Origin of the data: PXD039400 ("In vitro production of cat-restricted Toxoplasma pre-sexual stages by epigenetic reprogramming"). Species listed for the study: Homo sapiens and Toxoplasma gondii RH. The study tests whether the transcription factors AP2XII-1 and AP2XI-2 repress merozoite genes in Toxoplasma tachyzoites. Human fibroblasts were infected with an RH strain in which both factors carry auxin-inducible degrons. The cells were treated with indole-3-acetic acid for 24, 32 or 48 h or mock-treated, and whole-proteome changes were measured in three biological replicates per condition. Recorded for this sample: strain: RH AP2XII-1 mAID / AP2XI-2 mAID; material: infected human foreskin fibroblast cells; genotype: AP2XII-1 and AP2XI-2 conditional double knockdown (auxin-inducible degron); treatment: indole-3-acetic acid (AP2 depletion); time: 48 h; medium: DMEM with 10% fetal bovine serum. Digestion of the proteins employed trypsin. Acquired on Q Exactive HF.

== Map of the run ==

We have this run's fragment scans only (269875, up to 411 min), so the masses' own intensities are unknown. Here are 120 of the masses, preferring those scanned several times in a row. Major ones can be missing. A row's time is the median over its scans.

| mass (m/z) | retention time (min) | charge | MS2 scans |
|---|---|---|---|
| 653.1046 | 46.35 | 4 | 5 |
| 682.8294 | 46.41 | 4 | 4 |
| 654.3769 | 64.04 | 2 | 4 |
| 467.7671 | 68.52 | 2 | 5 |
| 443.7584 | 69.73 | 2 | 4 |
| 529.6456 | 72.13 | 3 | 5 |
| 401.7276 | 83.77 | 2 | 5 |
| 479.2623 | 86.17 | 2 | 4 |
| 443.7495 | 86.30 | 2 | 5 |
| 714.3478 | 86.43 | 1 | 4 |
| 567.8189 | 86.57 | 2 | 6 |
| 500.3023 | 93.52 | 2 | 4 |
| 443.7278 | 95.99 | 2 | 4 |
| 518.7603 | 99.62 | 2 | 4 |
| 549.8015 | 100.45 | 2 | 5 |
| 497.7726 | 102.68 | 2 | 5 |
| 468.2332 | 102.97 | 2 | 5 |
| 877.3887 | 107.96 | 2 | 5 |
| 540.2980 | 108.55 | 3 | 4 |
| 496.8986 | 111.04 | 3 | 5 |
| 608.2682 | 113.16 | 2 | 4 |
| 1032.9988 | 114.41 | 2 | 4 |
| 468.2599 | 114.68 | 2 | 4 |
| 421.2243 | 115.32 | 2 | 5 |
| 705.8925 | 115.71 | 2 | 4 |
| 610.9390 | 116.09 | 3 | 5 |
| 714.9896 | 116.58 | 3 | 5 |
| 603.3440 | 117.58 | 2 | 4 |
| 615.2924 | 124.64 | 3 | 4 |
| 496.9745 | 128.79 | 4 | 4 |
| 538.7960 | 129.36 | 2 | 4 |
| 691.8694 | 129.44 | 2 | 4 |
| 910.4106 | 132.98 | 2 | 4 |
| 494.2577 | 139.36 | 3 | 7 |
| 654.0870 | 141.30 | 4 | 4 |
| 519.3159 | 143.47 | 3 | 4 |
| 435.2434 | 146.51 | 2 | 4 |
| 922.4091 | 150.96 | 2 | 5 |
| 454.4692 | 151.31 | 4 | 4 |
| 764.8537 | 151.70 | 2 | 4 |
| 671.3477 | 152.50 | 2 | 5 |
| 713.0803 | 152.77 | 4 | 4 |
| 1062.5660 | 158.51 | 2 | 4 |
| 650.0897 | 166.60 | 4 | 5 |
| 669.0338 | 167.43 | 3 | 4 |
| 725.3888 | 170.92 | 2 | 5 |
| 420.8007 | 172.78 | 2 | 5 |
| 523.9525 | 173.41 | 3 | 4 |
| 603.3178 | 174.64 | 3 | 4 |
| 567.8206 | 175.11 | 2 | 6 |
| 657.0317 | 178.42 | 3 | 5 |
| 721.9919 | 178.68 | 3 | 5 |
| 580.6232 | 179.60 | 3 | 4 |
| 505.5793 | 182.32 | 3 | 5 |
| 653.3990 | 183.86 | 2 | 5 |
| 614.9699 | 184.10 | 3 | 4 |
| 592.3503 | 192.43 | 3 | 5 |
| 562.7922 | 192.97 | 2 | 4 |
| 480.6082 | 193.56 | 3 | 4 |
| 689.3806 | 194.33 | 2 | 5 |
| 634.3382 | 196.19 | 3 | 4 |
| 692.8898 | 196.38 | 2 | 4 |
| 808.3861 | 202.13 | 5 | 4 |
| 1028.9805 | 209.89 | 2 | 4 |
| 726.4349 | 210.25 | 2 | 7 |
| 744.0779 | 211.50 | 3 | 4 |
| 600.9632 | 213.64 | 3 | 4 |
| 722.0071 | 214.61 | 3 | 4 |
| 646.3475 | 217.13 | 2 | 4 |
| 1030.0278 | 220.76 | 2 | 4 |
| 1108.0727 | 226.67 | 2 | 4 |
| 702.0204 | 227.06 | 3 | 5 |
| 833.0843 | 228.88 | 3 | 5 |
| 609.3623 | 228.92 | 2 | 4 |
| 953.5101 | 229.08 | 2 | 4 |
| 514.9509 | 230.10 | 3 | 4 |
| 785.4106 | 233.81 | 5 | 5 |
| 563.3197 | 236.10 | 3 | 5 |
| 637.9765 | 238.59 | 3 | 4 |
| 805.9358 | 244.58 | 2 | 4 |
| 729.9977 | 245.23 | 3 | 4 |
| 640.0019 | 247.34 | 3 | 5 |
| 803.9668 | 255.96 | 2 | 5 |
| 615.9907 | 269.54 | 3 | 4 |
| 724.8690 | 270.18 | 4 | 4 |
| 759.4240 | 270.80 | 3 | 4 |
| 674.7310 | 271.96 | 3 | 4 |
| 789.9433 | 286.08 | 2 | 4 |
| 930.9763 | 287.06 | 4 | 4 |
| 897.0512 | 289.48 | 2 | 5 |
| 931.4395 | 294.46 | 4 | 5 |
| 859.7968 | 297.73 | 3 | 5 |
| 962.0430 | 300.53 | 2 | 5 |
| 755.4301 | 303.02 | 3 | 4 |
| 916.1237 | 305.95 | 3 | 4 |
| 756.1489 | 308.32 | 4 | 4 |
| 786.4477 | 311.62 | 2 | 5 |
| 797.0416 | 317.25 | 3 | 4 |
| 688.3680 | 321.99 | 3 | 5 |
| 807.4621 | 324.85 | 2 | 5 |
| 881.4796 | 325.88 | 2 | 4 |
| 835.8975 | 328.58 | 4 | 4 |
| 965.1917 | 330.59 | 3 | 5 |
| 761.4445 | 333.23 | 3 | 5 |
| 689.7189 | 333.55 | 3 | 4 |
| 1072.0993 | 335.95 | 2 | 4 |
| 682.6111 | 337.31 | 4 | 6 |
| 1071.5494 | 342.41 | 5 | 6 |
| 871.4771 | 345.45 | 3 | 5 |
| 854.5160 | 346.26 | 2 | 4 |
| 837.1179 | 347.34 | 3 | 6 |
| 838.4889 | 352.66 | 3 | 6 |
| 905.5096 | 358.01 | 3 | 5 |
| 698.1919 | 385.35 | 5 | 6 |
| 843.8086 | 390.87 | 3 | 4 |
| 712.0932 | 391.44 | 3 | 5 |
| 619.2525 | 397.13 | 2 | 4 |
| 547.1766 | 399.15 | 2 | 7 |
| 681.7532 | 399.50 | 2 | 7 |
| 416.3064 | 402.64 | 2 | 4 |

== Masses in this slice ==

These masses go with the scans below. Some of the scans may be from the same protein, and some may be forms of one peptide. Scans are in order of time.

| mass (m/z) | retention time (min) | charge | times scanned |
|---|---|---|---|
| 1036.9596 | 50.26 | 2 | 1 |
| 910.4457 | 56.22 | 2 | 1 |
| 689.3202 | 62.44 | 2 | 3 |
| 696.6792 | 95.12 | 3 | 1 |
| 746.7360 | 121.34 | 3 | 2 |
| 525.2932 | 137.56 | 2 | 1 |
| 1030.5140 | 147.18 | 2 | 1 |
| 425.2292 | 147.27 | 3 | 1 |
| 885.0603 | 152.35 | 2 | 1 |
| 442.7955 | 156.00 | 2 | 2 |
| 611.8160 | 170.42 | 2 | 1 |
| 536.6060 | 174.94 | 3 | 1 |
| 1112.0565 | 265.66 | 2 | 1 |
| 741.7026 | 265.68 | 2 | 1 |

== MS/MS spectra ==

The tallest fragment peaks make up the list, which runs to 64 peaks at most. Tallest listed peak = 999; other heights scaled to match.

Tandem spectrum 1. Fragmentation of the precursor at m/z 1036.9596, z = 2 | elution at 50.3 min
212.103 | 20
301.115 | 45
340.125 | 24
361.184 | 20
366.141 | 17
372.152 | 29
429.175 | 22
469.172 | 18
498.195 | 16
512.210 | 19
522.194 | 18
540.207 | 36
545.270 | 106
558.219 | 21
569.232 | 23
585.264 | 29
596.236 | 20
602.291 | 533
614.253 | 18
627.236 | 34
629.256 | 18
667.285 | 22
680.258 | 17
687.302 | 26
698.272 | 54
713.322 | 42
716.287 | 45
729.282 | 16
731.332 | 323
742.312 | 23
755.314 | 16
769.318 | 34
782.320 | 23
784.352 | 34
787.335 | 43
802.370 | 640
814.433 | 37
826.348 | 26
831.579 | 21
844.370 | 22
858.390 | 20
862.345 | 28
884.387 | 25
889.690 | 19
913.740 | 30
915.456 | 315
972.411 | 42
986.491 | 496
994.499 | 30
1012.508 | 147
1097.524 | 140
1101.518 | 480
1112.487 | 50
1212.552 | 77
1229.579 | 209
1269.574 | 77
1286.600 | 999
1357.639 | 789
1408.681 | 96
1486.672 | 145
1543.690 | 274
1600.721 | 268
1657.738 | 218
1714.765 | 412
Assignments:
361.18,y3
545.27,y5
602.29,y6
731.33,y7
802.37,y8
915.46,y9
986.49,y10
1101.52,y11
1229.58,y12
1286.60,y13
1357.64,y14
1486.67,y15
1543.69,y16
1600.72,y17
1657.74,y18
1714.77,y19
716.29,b9
972.41,b12
585.26,y6-NH3
713.32,y7-H2O
1212.55,y12-NH3
1269.57,y13-NH3
212.10,b3-H2O
512.21,b7-H2O
569.23,b8-H2O
698.27,b9-H2O
769.32,b10-H2O
301.12,internal GQD
372.15,internal AGQD
Match: ASAEGGGGEAGQDALAEGPSGER
Conf.: 99%
Protein: RNA recognition motif-containing protein (TGRH88_030440, A0A7J6K8C8, Toxoplasma gondii)

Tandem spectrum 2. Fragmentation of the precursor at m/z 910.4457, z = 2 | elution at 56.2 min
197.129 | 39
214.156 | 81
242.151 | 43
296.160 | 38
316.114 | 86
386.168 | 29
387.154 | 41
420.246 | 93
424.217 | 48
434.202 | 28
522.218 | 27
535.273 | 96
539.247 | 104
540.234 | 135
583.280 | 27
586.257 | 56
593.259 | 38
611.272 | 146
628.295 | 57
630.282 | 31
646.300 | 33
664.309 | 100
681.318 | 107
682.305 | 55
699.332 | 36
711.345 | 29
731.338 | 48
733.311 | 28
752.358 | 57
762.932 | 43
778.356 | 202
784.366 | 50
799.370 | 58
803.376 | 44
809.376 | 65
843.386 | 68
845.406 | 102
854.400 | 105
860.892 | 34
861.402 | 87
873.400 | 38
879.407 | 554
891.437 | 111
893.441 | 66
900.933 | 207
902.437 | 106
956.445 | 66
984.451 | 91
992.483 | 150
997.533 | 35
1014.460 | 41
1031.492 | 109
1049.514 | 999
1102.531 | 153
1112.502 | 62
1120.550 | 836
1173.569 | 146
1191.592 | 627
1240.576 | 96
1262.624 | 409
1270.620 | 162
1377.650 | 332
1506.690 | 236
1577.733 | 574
Assignments:
420.25,y4
535.27,y5
664.31,y6
778.36,y7
879.41,y8
992.48,y9
1049.51,y10
1120.55,y11
1191.59,y12
1262.62,y13
1377.65,y14
1506.69,y15
1577.73,y16
242.15,b2
628.30,b6
699.33,b7
646.30,y6-H2O
861.40,y8-H2O
1102.53,y11-H2O
1173.57,y12-H2O
296.16,b3-NH3
424.22,b4-H2O
539.25,b5-H2O
540.23,b5-NH3
611.27,b6-NH3
681.32,b7-H2O
682.31,b7-NH3
752.36,b8-H2O
809.38,b9-H2O
214.16,a2
900.93,precursor-H2O++
316.11,internal AED
387.15,internal AEDA
Match: QIAEDAAAGITNEDTATK as its M+1 isotope
Conf.: 90%
Protein: TPR domain-containing protein (BN1205_072750, B9QAT9, Toxoplasma gondii)

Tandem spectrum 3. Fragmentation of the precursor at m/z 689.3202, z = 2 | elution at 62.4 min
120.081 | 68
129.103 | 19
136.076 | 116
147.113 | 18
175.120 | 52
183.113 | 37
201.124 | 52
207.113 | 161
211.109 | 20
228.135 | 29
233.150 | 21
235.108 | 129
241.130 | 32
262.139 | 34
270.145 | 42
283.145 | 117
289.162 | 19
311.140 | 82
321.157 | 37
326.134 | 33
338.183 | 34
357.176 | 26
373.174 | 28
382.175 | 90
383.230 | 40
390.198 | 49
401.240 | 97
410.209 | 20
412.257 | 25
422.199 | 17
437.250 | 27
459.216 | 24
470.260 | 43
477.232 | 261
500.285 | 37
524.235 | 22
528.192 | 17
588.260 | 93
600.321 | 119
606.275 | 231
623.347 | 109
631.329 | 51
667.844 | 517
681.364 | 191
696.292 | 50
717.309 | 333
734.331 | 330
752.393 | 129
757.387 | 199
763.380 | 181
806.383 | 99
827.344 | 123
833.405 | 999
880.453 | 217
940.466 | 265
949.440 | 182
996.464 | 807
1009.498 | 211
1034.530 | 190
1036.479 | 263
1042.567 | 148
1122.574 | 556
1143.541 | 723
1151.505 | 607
Assignments:
147.11,y1
262.14,y2
390.20,y3
477.23,y4
606.28,y5
734.33,y6
833.41,y7
996.46,y8
1143.54,y9
235.11,b2
382.18,b3
129.10,y1-H2O
373.17,y3-NH3
459.22,y4-H2O
588.26,y5-H2O
717.31,y6-NH3
207.11,a2
228.14,internal VQ
283.15,internal YF-CO
311.14,internal YF
357.18,internal VQE
410.21,internal FYV
120.08,imm. F
136.08,imm. Y
Match: AYFYVQESQDK
Conf.: 99%
Protein: Transmembrane protein (BN1205_035970, B6KGA2, Toxoplasma gondii)

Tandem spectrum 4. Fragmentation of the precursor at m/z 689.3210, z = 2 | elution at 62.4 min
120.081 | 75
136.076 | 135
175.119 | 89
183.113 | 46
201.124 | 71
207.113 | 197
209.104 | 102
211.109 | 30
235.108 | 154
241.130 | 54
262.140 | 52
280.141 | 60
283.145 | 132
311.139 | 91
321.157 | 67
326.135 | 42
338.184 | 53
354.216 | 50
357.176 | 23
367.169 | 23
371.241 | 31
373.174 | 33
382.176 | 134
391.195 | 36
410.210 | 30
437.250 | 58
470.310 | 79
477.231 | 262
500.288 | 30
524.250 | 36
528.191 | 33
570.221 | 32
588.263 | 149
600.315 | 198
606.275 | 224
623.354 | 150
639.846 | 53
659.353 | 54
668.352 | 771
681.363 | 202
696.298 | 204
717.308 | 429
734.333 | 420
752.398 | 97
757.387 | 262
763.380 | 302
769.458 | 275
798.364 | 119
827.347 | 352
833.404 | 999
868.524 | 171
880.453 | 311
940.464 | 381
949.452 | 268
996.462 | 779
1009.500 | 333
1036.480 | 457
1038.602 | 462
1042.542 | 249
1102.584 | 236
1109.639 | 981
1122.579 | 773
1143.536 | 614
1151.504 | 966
Same precursor as scan 3 and at about the same time. Shared peaks include that scan's b3, y2, y4, y5, y6, y7, y8 and y9.
Assignments:
262.14,y2
477.23,y4
606.28,y5
734.33,y6
833.40,y7
996.46,y8
1143.54,y9
235.11,b2
382.18,b3
373.17,y3-NH3
588.26,y5-H2O
717.31,y6-NH3
207.11,a2
357.18,internal VQE
410.21,internal FYV
120.08,imm. F
136.08,imm. Y
Match: AYFYVQESQDK
Conf.: 99%
Protein: Transmembrane protein (BN1205_035970, B6KGA2, Toxoplasma gondii)

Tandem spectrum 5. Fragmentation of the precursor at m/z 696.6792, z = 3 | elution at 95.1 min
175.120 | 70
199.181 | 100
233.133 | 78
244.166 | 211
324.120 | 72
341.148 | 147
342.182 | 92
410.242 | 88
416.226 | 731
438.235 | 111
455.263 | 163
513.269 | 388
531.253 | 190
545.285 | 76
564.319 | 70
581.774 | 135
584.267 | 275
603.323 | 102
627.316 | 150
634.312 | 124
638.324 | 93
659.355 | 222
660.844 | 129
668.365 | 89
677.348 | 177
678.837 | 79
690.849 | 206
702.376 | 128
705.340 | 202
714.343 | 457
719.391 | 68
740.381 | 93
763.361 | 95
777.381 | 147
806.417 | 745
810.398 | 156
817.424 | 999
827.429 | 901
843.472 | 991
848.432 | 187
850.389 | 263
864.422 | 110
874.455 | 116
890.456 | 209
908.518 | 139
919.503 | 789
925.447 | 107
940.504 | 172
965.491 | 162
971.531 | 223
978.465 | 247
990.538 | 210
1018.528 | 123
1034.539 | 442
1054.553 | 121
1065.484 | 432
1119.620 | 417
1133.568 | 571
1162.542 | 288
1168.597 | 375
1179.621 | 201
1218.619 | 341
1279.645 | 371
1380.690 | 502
Assignments:
175.12,y1
416.23,y4
531.25,y5
659.36,y6
806.42,y7
919.50,y8
1119.62,y10
1279.65,y11
1380.69,y12
690.85,y12++
740.38,y13++
817.42,y15++
874.46,y16++
341.15,b3
324.12,b3-NH3
Match: NPENPGVTC(+57.02)SIIFKDPSGR
Conf.: 99%
Protein: Transmembrane protein (BN1205_035970, B6KGA2, Toxoplasma gondii)

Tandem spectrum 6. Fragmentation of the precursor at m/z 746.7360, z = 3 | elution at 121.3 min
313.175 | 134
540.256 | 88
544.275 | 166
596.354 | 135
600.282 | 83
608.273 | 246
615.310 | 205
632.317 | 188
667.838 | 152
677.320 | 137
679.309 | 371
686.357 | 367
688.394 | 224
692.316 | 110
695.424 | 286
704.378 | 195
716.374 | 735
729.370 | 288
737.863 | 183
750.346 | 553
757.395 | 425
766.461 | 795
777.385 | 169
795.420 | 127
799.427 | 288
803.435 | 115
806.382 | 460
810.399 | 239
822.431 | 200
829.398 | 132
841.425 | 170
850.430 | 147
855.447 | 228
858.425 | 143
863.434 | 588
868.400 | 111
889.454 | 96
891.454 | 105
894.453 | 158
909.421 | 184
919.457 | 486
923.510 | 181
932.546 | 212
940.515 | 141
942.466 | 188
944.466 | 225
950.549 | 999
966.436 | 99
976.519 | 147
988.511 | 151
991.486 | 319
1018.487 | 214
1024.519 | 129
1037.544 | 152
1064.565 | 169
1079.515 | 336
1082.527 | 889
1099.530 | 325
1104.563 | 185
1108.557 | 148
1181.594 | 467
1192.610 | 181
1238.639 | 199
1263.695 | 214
Assignments:
608.27,y6
679.31,y7
750.35,y8
863.43,y9
976.52,y10
596.35,b6
695.42,b7
766.46,b8
950.55,b10
688.39,b14++
615.31,y7-CH4SO
544.28,y11-NH3++
932.55,b10-H2O
1037.54,b22-H2O++
Match: SVGRPVVAPSPSQLLAAGGEAM(+15.99)K
Conf.: 90%
Protein: RNA recognition motif-containing protein (TGRH88_030440, A0A7J6K8C8, Toxoplasma gondii)

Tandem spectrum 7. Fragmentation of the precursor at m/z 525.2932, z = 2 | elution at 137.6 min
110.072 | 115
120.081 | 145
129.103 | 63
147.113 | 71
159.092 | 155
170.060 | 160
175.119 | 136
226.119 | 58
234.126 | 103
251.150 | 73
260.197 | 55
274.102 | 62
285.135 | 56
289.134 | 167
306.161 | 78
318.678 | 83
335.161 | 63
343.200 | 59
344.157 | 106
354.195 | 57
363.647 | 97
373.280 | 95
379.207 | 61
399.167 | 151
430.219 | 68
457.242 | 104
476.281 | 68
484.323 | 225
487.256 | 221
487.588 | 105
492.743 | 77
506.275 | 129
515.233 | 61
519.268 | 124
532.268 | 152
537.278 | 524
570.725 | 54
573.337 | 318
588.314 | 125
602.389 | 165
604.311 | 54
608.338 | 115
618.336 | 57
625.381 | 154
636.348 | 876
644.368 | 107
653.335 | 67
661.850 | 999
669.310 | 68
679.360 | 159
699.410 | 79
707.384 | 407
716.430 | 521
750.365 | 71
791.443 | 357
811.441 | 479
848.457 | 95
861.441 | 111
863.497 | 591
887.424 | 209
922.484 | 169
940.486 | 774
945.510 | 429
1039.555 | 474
Assignments:
147.11,y1
260.20,y2
373.28,y3
602.39,y5
716.43,y6
863.50,y7
129.10,y1-H2O
699.41,y6-NH3
306.16,a2
120.08,imm. F
159.09,imm. W
Match: WFNTQLLK
Conf.: 99%
Protein: Transmembrane protein (BN1205_035970, B6KGA2, Toxoplasma gondii)

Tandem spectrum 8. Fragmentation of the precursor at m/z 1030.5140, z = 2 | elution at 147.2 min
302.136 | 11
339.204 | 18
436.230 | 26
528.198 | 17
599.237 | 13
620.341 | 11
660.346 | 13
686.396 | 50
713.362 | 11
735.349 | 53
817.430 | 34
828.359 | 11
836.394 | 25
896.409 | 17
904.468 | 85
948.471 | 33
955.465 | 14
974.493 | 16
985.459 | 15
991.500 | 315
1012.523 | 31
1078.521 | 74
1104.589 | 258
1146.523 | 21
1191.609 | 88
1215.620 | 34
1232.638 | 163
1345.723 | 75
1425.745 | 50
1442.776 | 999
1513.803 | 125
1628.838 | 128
Assignments:
686.40,y7
817.43,y8
904.47,y9
991.50,y10
1104.59,y11
1232.64,y12
1345.72,y13
1442.78,y14
1513.80,y15
1628.84,y16
302.14,b3
1215.62,y12-NH3
1425.75,y14-NH3
528.20,b5-H2O
599.24,b6-H2O
339.20,internal PLQ
Match: TEAEDAPLQLSSMGQAAALR as its M+1 isotope
Conf.: 99%
Protein: RNA recognition motif-containing protein (TGRH88_030440, A0A7J6K8C8, Toxoplasma gondii)

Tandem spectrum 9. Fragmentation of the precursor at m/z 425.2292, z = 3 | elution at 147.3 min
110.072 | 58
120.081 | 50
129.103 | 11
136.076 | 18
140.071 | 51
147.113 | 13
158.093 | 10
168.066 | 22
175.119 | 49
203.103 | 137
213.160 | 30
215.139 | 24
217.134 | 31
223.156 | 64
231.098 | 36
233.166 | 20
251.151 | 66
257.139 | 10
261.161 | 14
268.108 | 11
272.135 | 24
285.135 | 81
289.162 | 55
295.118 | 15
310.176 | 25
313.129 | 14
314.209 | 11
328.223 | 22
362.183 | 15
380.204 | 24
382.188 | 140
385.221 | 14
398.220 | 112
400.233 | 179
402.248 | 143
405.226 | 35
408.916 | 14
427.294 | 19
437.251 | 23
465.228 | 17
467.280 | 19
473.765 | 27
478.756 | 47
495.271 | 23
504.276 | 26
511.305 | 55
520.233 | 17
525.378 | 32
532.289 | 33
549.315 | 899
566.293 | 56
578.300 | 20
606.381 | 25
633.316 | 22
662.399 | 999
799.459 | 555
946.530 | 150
Assignments:
175.12,y1
289.16,y3
402.25,y4
549.32,y5
662.40,y6
799.46,y7
400.23,y7++
946.53,y8
473.77,y8++
231.10,b2
158.09,y1-NH3
272.14,y3-NH3
385.22,y4-NH3
532.29,y5-NH3
578.30,y10-NH3++
203.10,a2
223.16,internal HI-CO
233.17,internal IF-CO
251.15,internal HI
257.14,internal FH-CO
261.16,internal IF
285.14,internal FH
382.19,internal PFH
398.22,internal FHI
495.27,internal PFHI
511.31,internal HIFL
110.07,imm. H
120.08,imm. F
Match: TEPFHIFLGGR
Conf.: 99%
Protein: RNA recognition motif-containing protein (TGRH88_030440, A0A7J6K8C8, Toxoplasma gondii)

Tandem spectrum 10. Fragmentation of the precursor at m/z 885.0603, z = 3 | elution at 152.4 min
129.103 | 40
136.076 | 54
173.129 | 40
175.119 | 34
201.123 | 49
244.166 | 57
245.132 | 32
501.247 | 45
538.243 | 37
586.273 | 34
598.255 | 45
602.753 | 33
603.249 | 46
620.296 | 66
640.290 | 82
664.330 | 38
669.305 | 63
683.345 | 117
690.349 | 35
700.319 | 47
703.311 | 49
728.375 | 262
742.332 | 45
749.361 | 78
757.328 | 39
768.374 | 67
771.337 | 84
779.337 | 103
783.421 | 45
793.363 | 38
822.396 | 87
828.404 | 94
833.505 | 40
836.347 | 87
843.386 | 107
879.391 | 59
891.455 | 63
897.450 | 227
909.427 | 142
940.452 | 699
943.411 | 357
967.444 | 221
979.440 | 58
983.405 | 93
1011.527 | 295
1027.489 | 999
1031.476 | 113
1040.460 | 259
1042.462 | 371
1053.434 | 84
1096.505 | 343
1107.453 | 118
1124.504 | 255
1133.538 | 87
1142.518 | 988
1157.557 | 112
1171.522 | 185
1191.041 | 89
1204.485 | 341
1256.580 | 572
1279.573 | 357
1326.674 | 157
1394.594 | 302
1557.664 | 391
Assignments:
175.12,y1
501.25,y3
728.38,y5
940.45,y7
1027.49,y8
1142.52,y9
1279.57,y10
640.29,y10++
1394.59,y11
1557.66,y12
779.34,y12++
1040.46,y16++
836.35,b8
983.41,b9
1096.51,b10
1124.50,y9-H2O
703.31,b7-H2O
136.08,imm. Y
Match: GSEDGKFDFLYDHDSPDNIYYR
Conf.: 99%
Protein: RNA recognition motif-containing protein (TGRH88_030440, A0A7J6K8C8, Toxoplasma gondii)

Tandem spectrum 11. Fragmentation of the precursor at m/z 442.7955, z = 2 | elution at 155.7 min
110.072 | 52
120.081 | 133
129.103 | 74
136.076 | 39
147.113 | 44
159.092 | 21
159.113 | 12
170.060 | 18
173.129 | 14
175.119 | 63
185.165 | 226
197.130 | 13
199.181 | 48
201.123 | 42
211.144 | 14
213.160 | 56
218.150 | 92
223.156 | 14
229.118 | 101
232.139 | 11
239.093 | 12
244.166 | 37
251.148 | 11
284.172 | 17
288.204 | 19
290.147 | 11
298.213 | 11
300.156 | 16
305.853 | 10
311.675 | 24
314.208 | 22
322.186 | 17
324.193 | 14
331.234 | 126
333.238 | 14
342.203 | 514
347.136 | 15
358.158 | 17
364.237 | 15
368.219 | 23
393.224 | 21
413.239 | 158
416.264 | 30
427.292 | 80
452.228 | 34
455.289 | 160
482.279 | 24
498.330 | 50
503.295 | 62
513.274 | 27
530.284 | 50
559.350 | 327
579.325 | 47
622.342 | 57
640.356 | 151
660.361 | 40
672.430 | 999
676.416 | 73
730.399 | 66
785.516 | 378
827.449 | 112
Assignments:
147.11,y1
218.15,y2
331.23,y3
559.35,y5
672.43,y6
785.52,y7
213.16,b2
129.10,y1-H2O
201.12,y2-NH3
314.21,y3-NH3
427.29,y4-NH3
185.17,a2
229.12,internal ID
298.21,internal LLA
342.20,internal LID
413.24,internal DLLA
455.29,internal LIDL
Match: VLIDLLAK
Conf.: 99%
Protein: RNA recognition motif-containing protein (TGRH88_030440, A0A7J6K8C8, Toxoplasma gondii)

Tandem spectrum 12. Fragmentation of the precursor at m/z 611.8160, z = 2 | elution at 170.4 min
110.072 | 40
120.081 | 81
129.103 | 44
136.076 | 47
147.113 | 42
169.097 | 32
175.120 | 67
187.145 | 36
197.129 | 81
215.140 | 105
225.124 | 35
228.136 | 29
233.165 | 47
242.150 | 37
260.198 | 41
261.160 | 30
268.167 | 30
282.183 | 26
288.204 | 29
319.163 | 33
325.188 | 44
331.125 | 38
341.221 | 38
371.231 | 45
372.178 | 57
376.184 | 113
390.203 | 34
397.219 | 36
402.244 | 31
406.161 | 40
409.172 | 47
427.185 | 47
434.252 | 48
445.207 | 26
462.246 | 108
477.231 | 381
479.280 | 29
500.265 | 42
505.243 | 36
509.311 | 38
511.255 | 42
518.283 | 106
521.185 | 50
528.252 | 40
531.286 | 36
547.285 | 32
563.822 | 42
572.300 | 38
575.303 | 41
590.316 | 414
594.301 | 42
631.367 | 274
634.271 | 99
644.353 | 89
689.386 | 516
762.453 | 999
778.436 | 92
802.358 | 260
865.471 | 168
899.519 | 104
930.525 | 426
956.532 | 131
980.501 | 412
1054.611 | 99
Assignments:
147.11,y1
260.20,y2
518.28,y4
631.37,y5
778.44,y6
865.47,y7
980.50,y8
129.10,y1-H2O
371.23,y3-H2O
225.12,b2-H2O
427.19,b4-H2O
215.14,a2
372.18,internal LEE
390.20,internal FLE
120.08,imm. F
Match: EIDSFLEEIK
Conf.: 99%
Protein: RNA recognition motif-containing protein (TGRH88_030440, A0A7J6K8C8, Toxoplasma gondii)

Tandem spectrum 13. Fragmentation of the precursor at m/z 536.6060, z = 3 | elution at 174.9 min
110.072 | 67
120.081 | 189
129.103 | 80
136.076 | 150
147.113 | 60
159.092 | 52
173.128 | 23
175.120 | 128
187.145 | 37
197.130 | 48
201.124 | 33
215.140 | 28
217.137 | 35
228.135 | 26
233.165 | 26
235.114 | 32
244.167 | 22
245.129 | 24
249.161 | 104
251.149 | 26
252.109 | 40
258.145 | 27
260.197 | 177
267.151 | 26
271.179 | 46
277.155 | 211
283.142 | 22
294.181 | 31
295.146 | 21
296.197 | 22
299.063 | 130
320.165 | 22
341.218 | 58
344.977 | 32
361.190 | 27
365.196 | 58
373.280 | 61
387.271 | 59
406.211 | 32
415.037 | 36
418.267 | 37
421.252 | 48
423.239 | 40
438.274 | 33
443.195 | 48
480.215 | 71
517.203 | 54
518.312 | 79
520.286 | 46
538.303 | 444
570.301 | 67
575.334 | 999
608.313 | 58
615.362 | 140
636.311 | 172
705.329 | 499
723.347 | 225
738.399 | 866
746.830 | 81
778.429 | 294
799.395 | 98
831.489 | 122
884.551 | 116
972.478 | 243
Assignments:
175.12,y1
387.27,y3
518.31,y4
575.33,y5
738.40,y6
252.11,b2
365.20,b3
480.22,b4
636.31,b6
723.35,b7
271.18,y2-NH3
251.15,y4-NH3++
361.19,y6-NH3++
705.33,b7-H2O
608.31,a6
228.14,internal NL
110.07,imm. H
120.08,imm. F
136.08,imm. Y
Match: HNLDGVSFYGMVIR
Conf.: 99%
Protein: RNA recognition motif-containing protein (TGRH88_030440, A0A7J6K8C8, Toxoplasma gondii)

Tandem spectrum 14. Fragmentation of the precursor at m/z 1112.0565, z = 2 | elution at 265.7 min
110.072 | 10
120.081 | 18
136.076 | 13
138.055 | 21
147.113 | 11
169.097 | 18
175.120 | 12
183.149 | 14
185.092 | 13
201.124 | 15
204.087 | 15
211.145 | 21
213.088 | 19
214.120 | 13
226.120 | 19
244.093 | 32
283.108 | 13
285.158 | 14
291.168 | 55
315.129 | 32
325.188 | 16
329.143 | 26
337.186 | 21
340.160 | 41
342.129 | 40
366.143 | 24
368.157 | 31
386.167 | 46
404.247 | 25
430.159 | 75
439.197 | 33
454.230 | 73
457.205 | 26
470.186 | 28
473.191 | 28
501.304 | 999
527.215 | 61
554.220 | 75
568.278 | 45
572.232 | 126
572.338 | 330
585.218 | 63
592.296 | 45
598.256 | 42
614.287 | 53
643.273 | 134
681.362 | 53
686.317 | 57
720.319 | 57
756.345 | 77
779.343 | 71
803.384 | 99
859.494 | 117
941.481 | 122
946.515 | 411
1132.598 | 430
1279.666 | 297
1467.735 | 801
Assignments:
147.11,y1
291.17,y3
404.25,y4
501.30,y5
572.34,y6
859.49,y9
946.52,y10
1132.60,y11
1279.67,y12
1467.74,y14
214.12,b3
386.17,b5
457.21,b6
572.23,b7
643.27,b8
756.35,b9
368.16,b5-H2O
439.20,b6-H2O
554.22,b7-H2O
169.10,internal AP
183.15,internal PL-CO
201.12,internal LS
211.15,internal PL
244.09,internal AGD
315.13,internal AAGD
120.08,imm. F
Match: AAAGDADALSTFWSSSLAPLGSK
Conf.: 99%
Protein: RNA recognition motif-containing protein (TGRH88_030440, A0A7J6K8C8, Toxoplasma gondii)

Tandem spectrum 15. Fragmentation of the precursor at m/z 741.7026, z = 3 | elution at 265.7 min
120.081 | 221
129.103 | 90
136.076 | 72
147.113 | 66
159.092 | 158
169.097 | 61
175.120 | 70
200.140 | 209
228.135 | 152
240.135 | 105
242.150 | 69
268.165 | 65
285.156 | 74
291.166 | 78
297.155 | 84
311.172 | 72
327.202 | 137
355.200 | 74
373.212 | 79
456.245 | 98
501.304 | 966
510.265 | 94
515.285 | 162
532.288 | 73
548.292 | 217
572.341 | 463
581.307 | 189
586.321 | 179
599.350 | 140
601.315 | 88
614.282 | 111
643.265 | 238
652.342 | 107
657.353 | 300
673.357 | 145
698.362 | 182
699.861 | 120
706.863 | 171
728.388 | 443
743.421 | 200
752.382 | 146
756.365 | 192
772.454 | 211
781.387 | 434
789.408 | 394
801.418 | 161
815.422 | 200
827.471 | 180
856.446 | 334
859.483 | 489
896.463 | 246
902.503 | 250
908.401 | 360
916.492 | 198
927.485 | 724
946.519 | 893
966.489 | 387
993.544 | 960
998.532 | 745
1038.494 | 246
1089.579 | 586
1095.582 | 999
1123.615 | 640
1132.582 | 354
Same neutral mass as scan 14, at another charge and at about the same time. Recurring here: that scan's b8, y1, y3, y5, y6, y9, y10 and y11.
Assignments:
147.11,y1
291.17,y3
501.30,y5
572.34,y6
772.45,y8
859.48,y9
946.52,y10
1132.58,y11
643.27,b8
756.37,b9
129.10,y1-H2O
242.15,y5-H2O++
268.17,internal PLG
355.20,internal PLGS
120.08,imm. F
159.09,imm. W
Match: AAAGDADALSTFWSSSLAPLGSK
Conf.: 90%
Protein: RNA recognition motif-containing protein (TGRH88_030440, A0A7J6K8C8, Toxoplasma gondii)
Further peaks fit a co-eluting peptide: IKDILENPEAFAAVAAAAAPAAGAAAAAEAPK (4+, m/z 741.15): y5 515.29, y6 586.32, y7 657.35, y8 728.39, y10 856.45, y11 927.49, y12 998.53, y13 1095.58

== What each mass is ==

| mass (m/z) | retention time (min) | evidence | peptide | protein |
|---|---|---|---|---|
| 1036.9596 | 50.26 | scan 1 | ASAEGGGGEAGQDALAEGPSGER | RNA recognition motif-containing protein (A0A7J6K8C8) |
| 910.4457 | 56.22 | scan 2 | QIAEDAAAGITNEDTATK as its M+1 isotope | TPR domain-containing protein (B9QAT9) |
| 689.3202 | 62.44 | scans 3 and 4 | AYFYVQESQDK | Transmembrane protein (B6KGA2) |
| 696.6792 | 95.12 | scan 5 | NPENPGVTC(+57.02)SIIFKDPSGR | Transmembrane protein (B6KGA2) |
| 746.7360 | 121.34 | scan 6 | SVGRPVVAPSPSQLLAAGGEAM(+15.99)K | RNA recognition motif-containing protein (A0A7J6K8C8) |
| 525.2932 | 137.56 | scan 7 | WFNTQLLK | Transmembrane protein (B6KGA2) |
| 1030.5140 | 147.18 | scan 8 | TEAEDAPLQLSSMGQAAALR as its M+1 isotope | RNA recognition motif-containing protein (A0A7J6K8C8) |
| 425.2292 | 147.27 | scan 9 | TEPFHIFLGGR | RNA recognition motif-containing protein (A0A7J6K8C8) |
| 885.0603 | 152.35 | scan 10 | GSEDGKFDFLYDHDSPDNIYYR | RNA recognition motif-containing protein (A0A7J6K8C8) |
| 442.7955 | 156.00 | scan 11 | VLIDLLAK | RNA recognition motif-containing protein (A0A7J6K8C8) |
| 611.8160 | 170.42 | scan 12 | EIDSFLEEIK | RNA recognition motif-containing protein (A0A7J6K8C8) |
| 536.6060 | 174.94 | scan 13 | HNLDGVSFYGMVIR | RNA recognition motif-containing protein (A0A7J6K8C8) |
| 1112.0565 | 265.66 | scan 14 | AAAGDADALSTFWSSSLAPLGSK | RNA recognition motif-containing protein (A0A7J6K8C8) |
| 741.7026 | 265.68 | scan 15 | AAAGDADALSTFWSSSLAPLGSK | RNA recognition motif-containing protein (A0A7J6K8C8) |

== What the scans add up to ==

- Scans 1, 6, 8, 9, 10, 11, 12, 13, 14 and 15: 9 peptides of RNA recognition motif-containing protein (TGRH88_030440, A0A7J6K8C8, Toxoplasma gondii). These scans cover residues 116-125, 242-255, 261-283, 345-352, 372-393, 410-420 and 718-783 of its 999 residues.
- Scans 3, 4, 5 and 7: 3 peptides of Transmembrane protein (BN1205_035970, B6KGA2, Toxoplasma gondii). These scans cover residues 53-63, 81-99 and 136-143 of its 240 residues.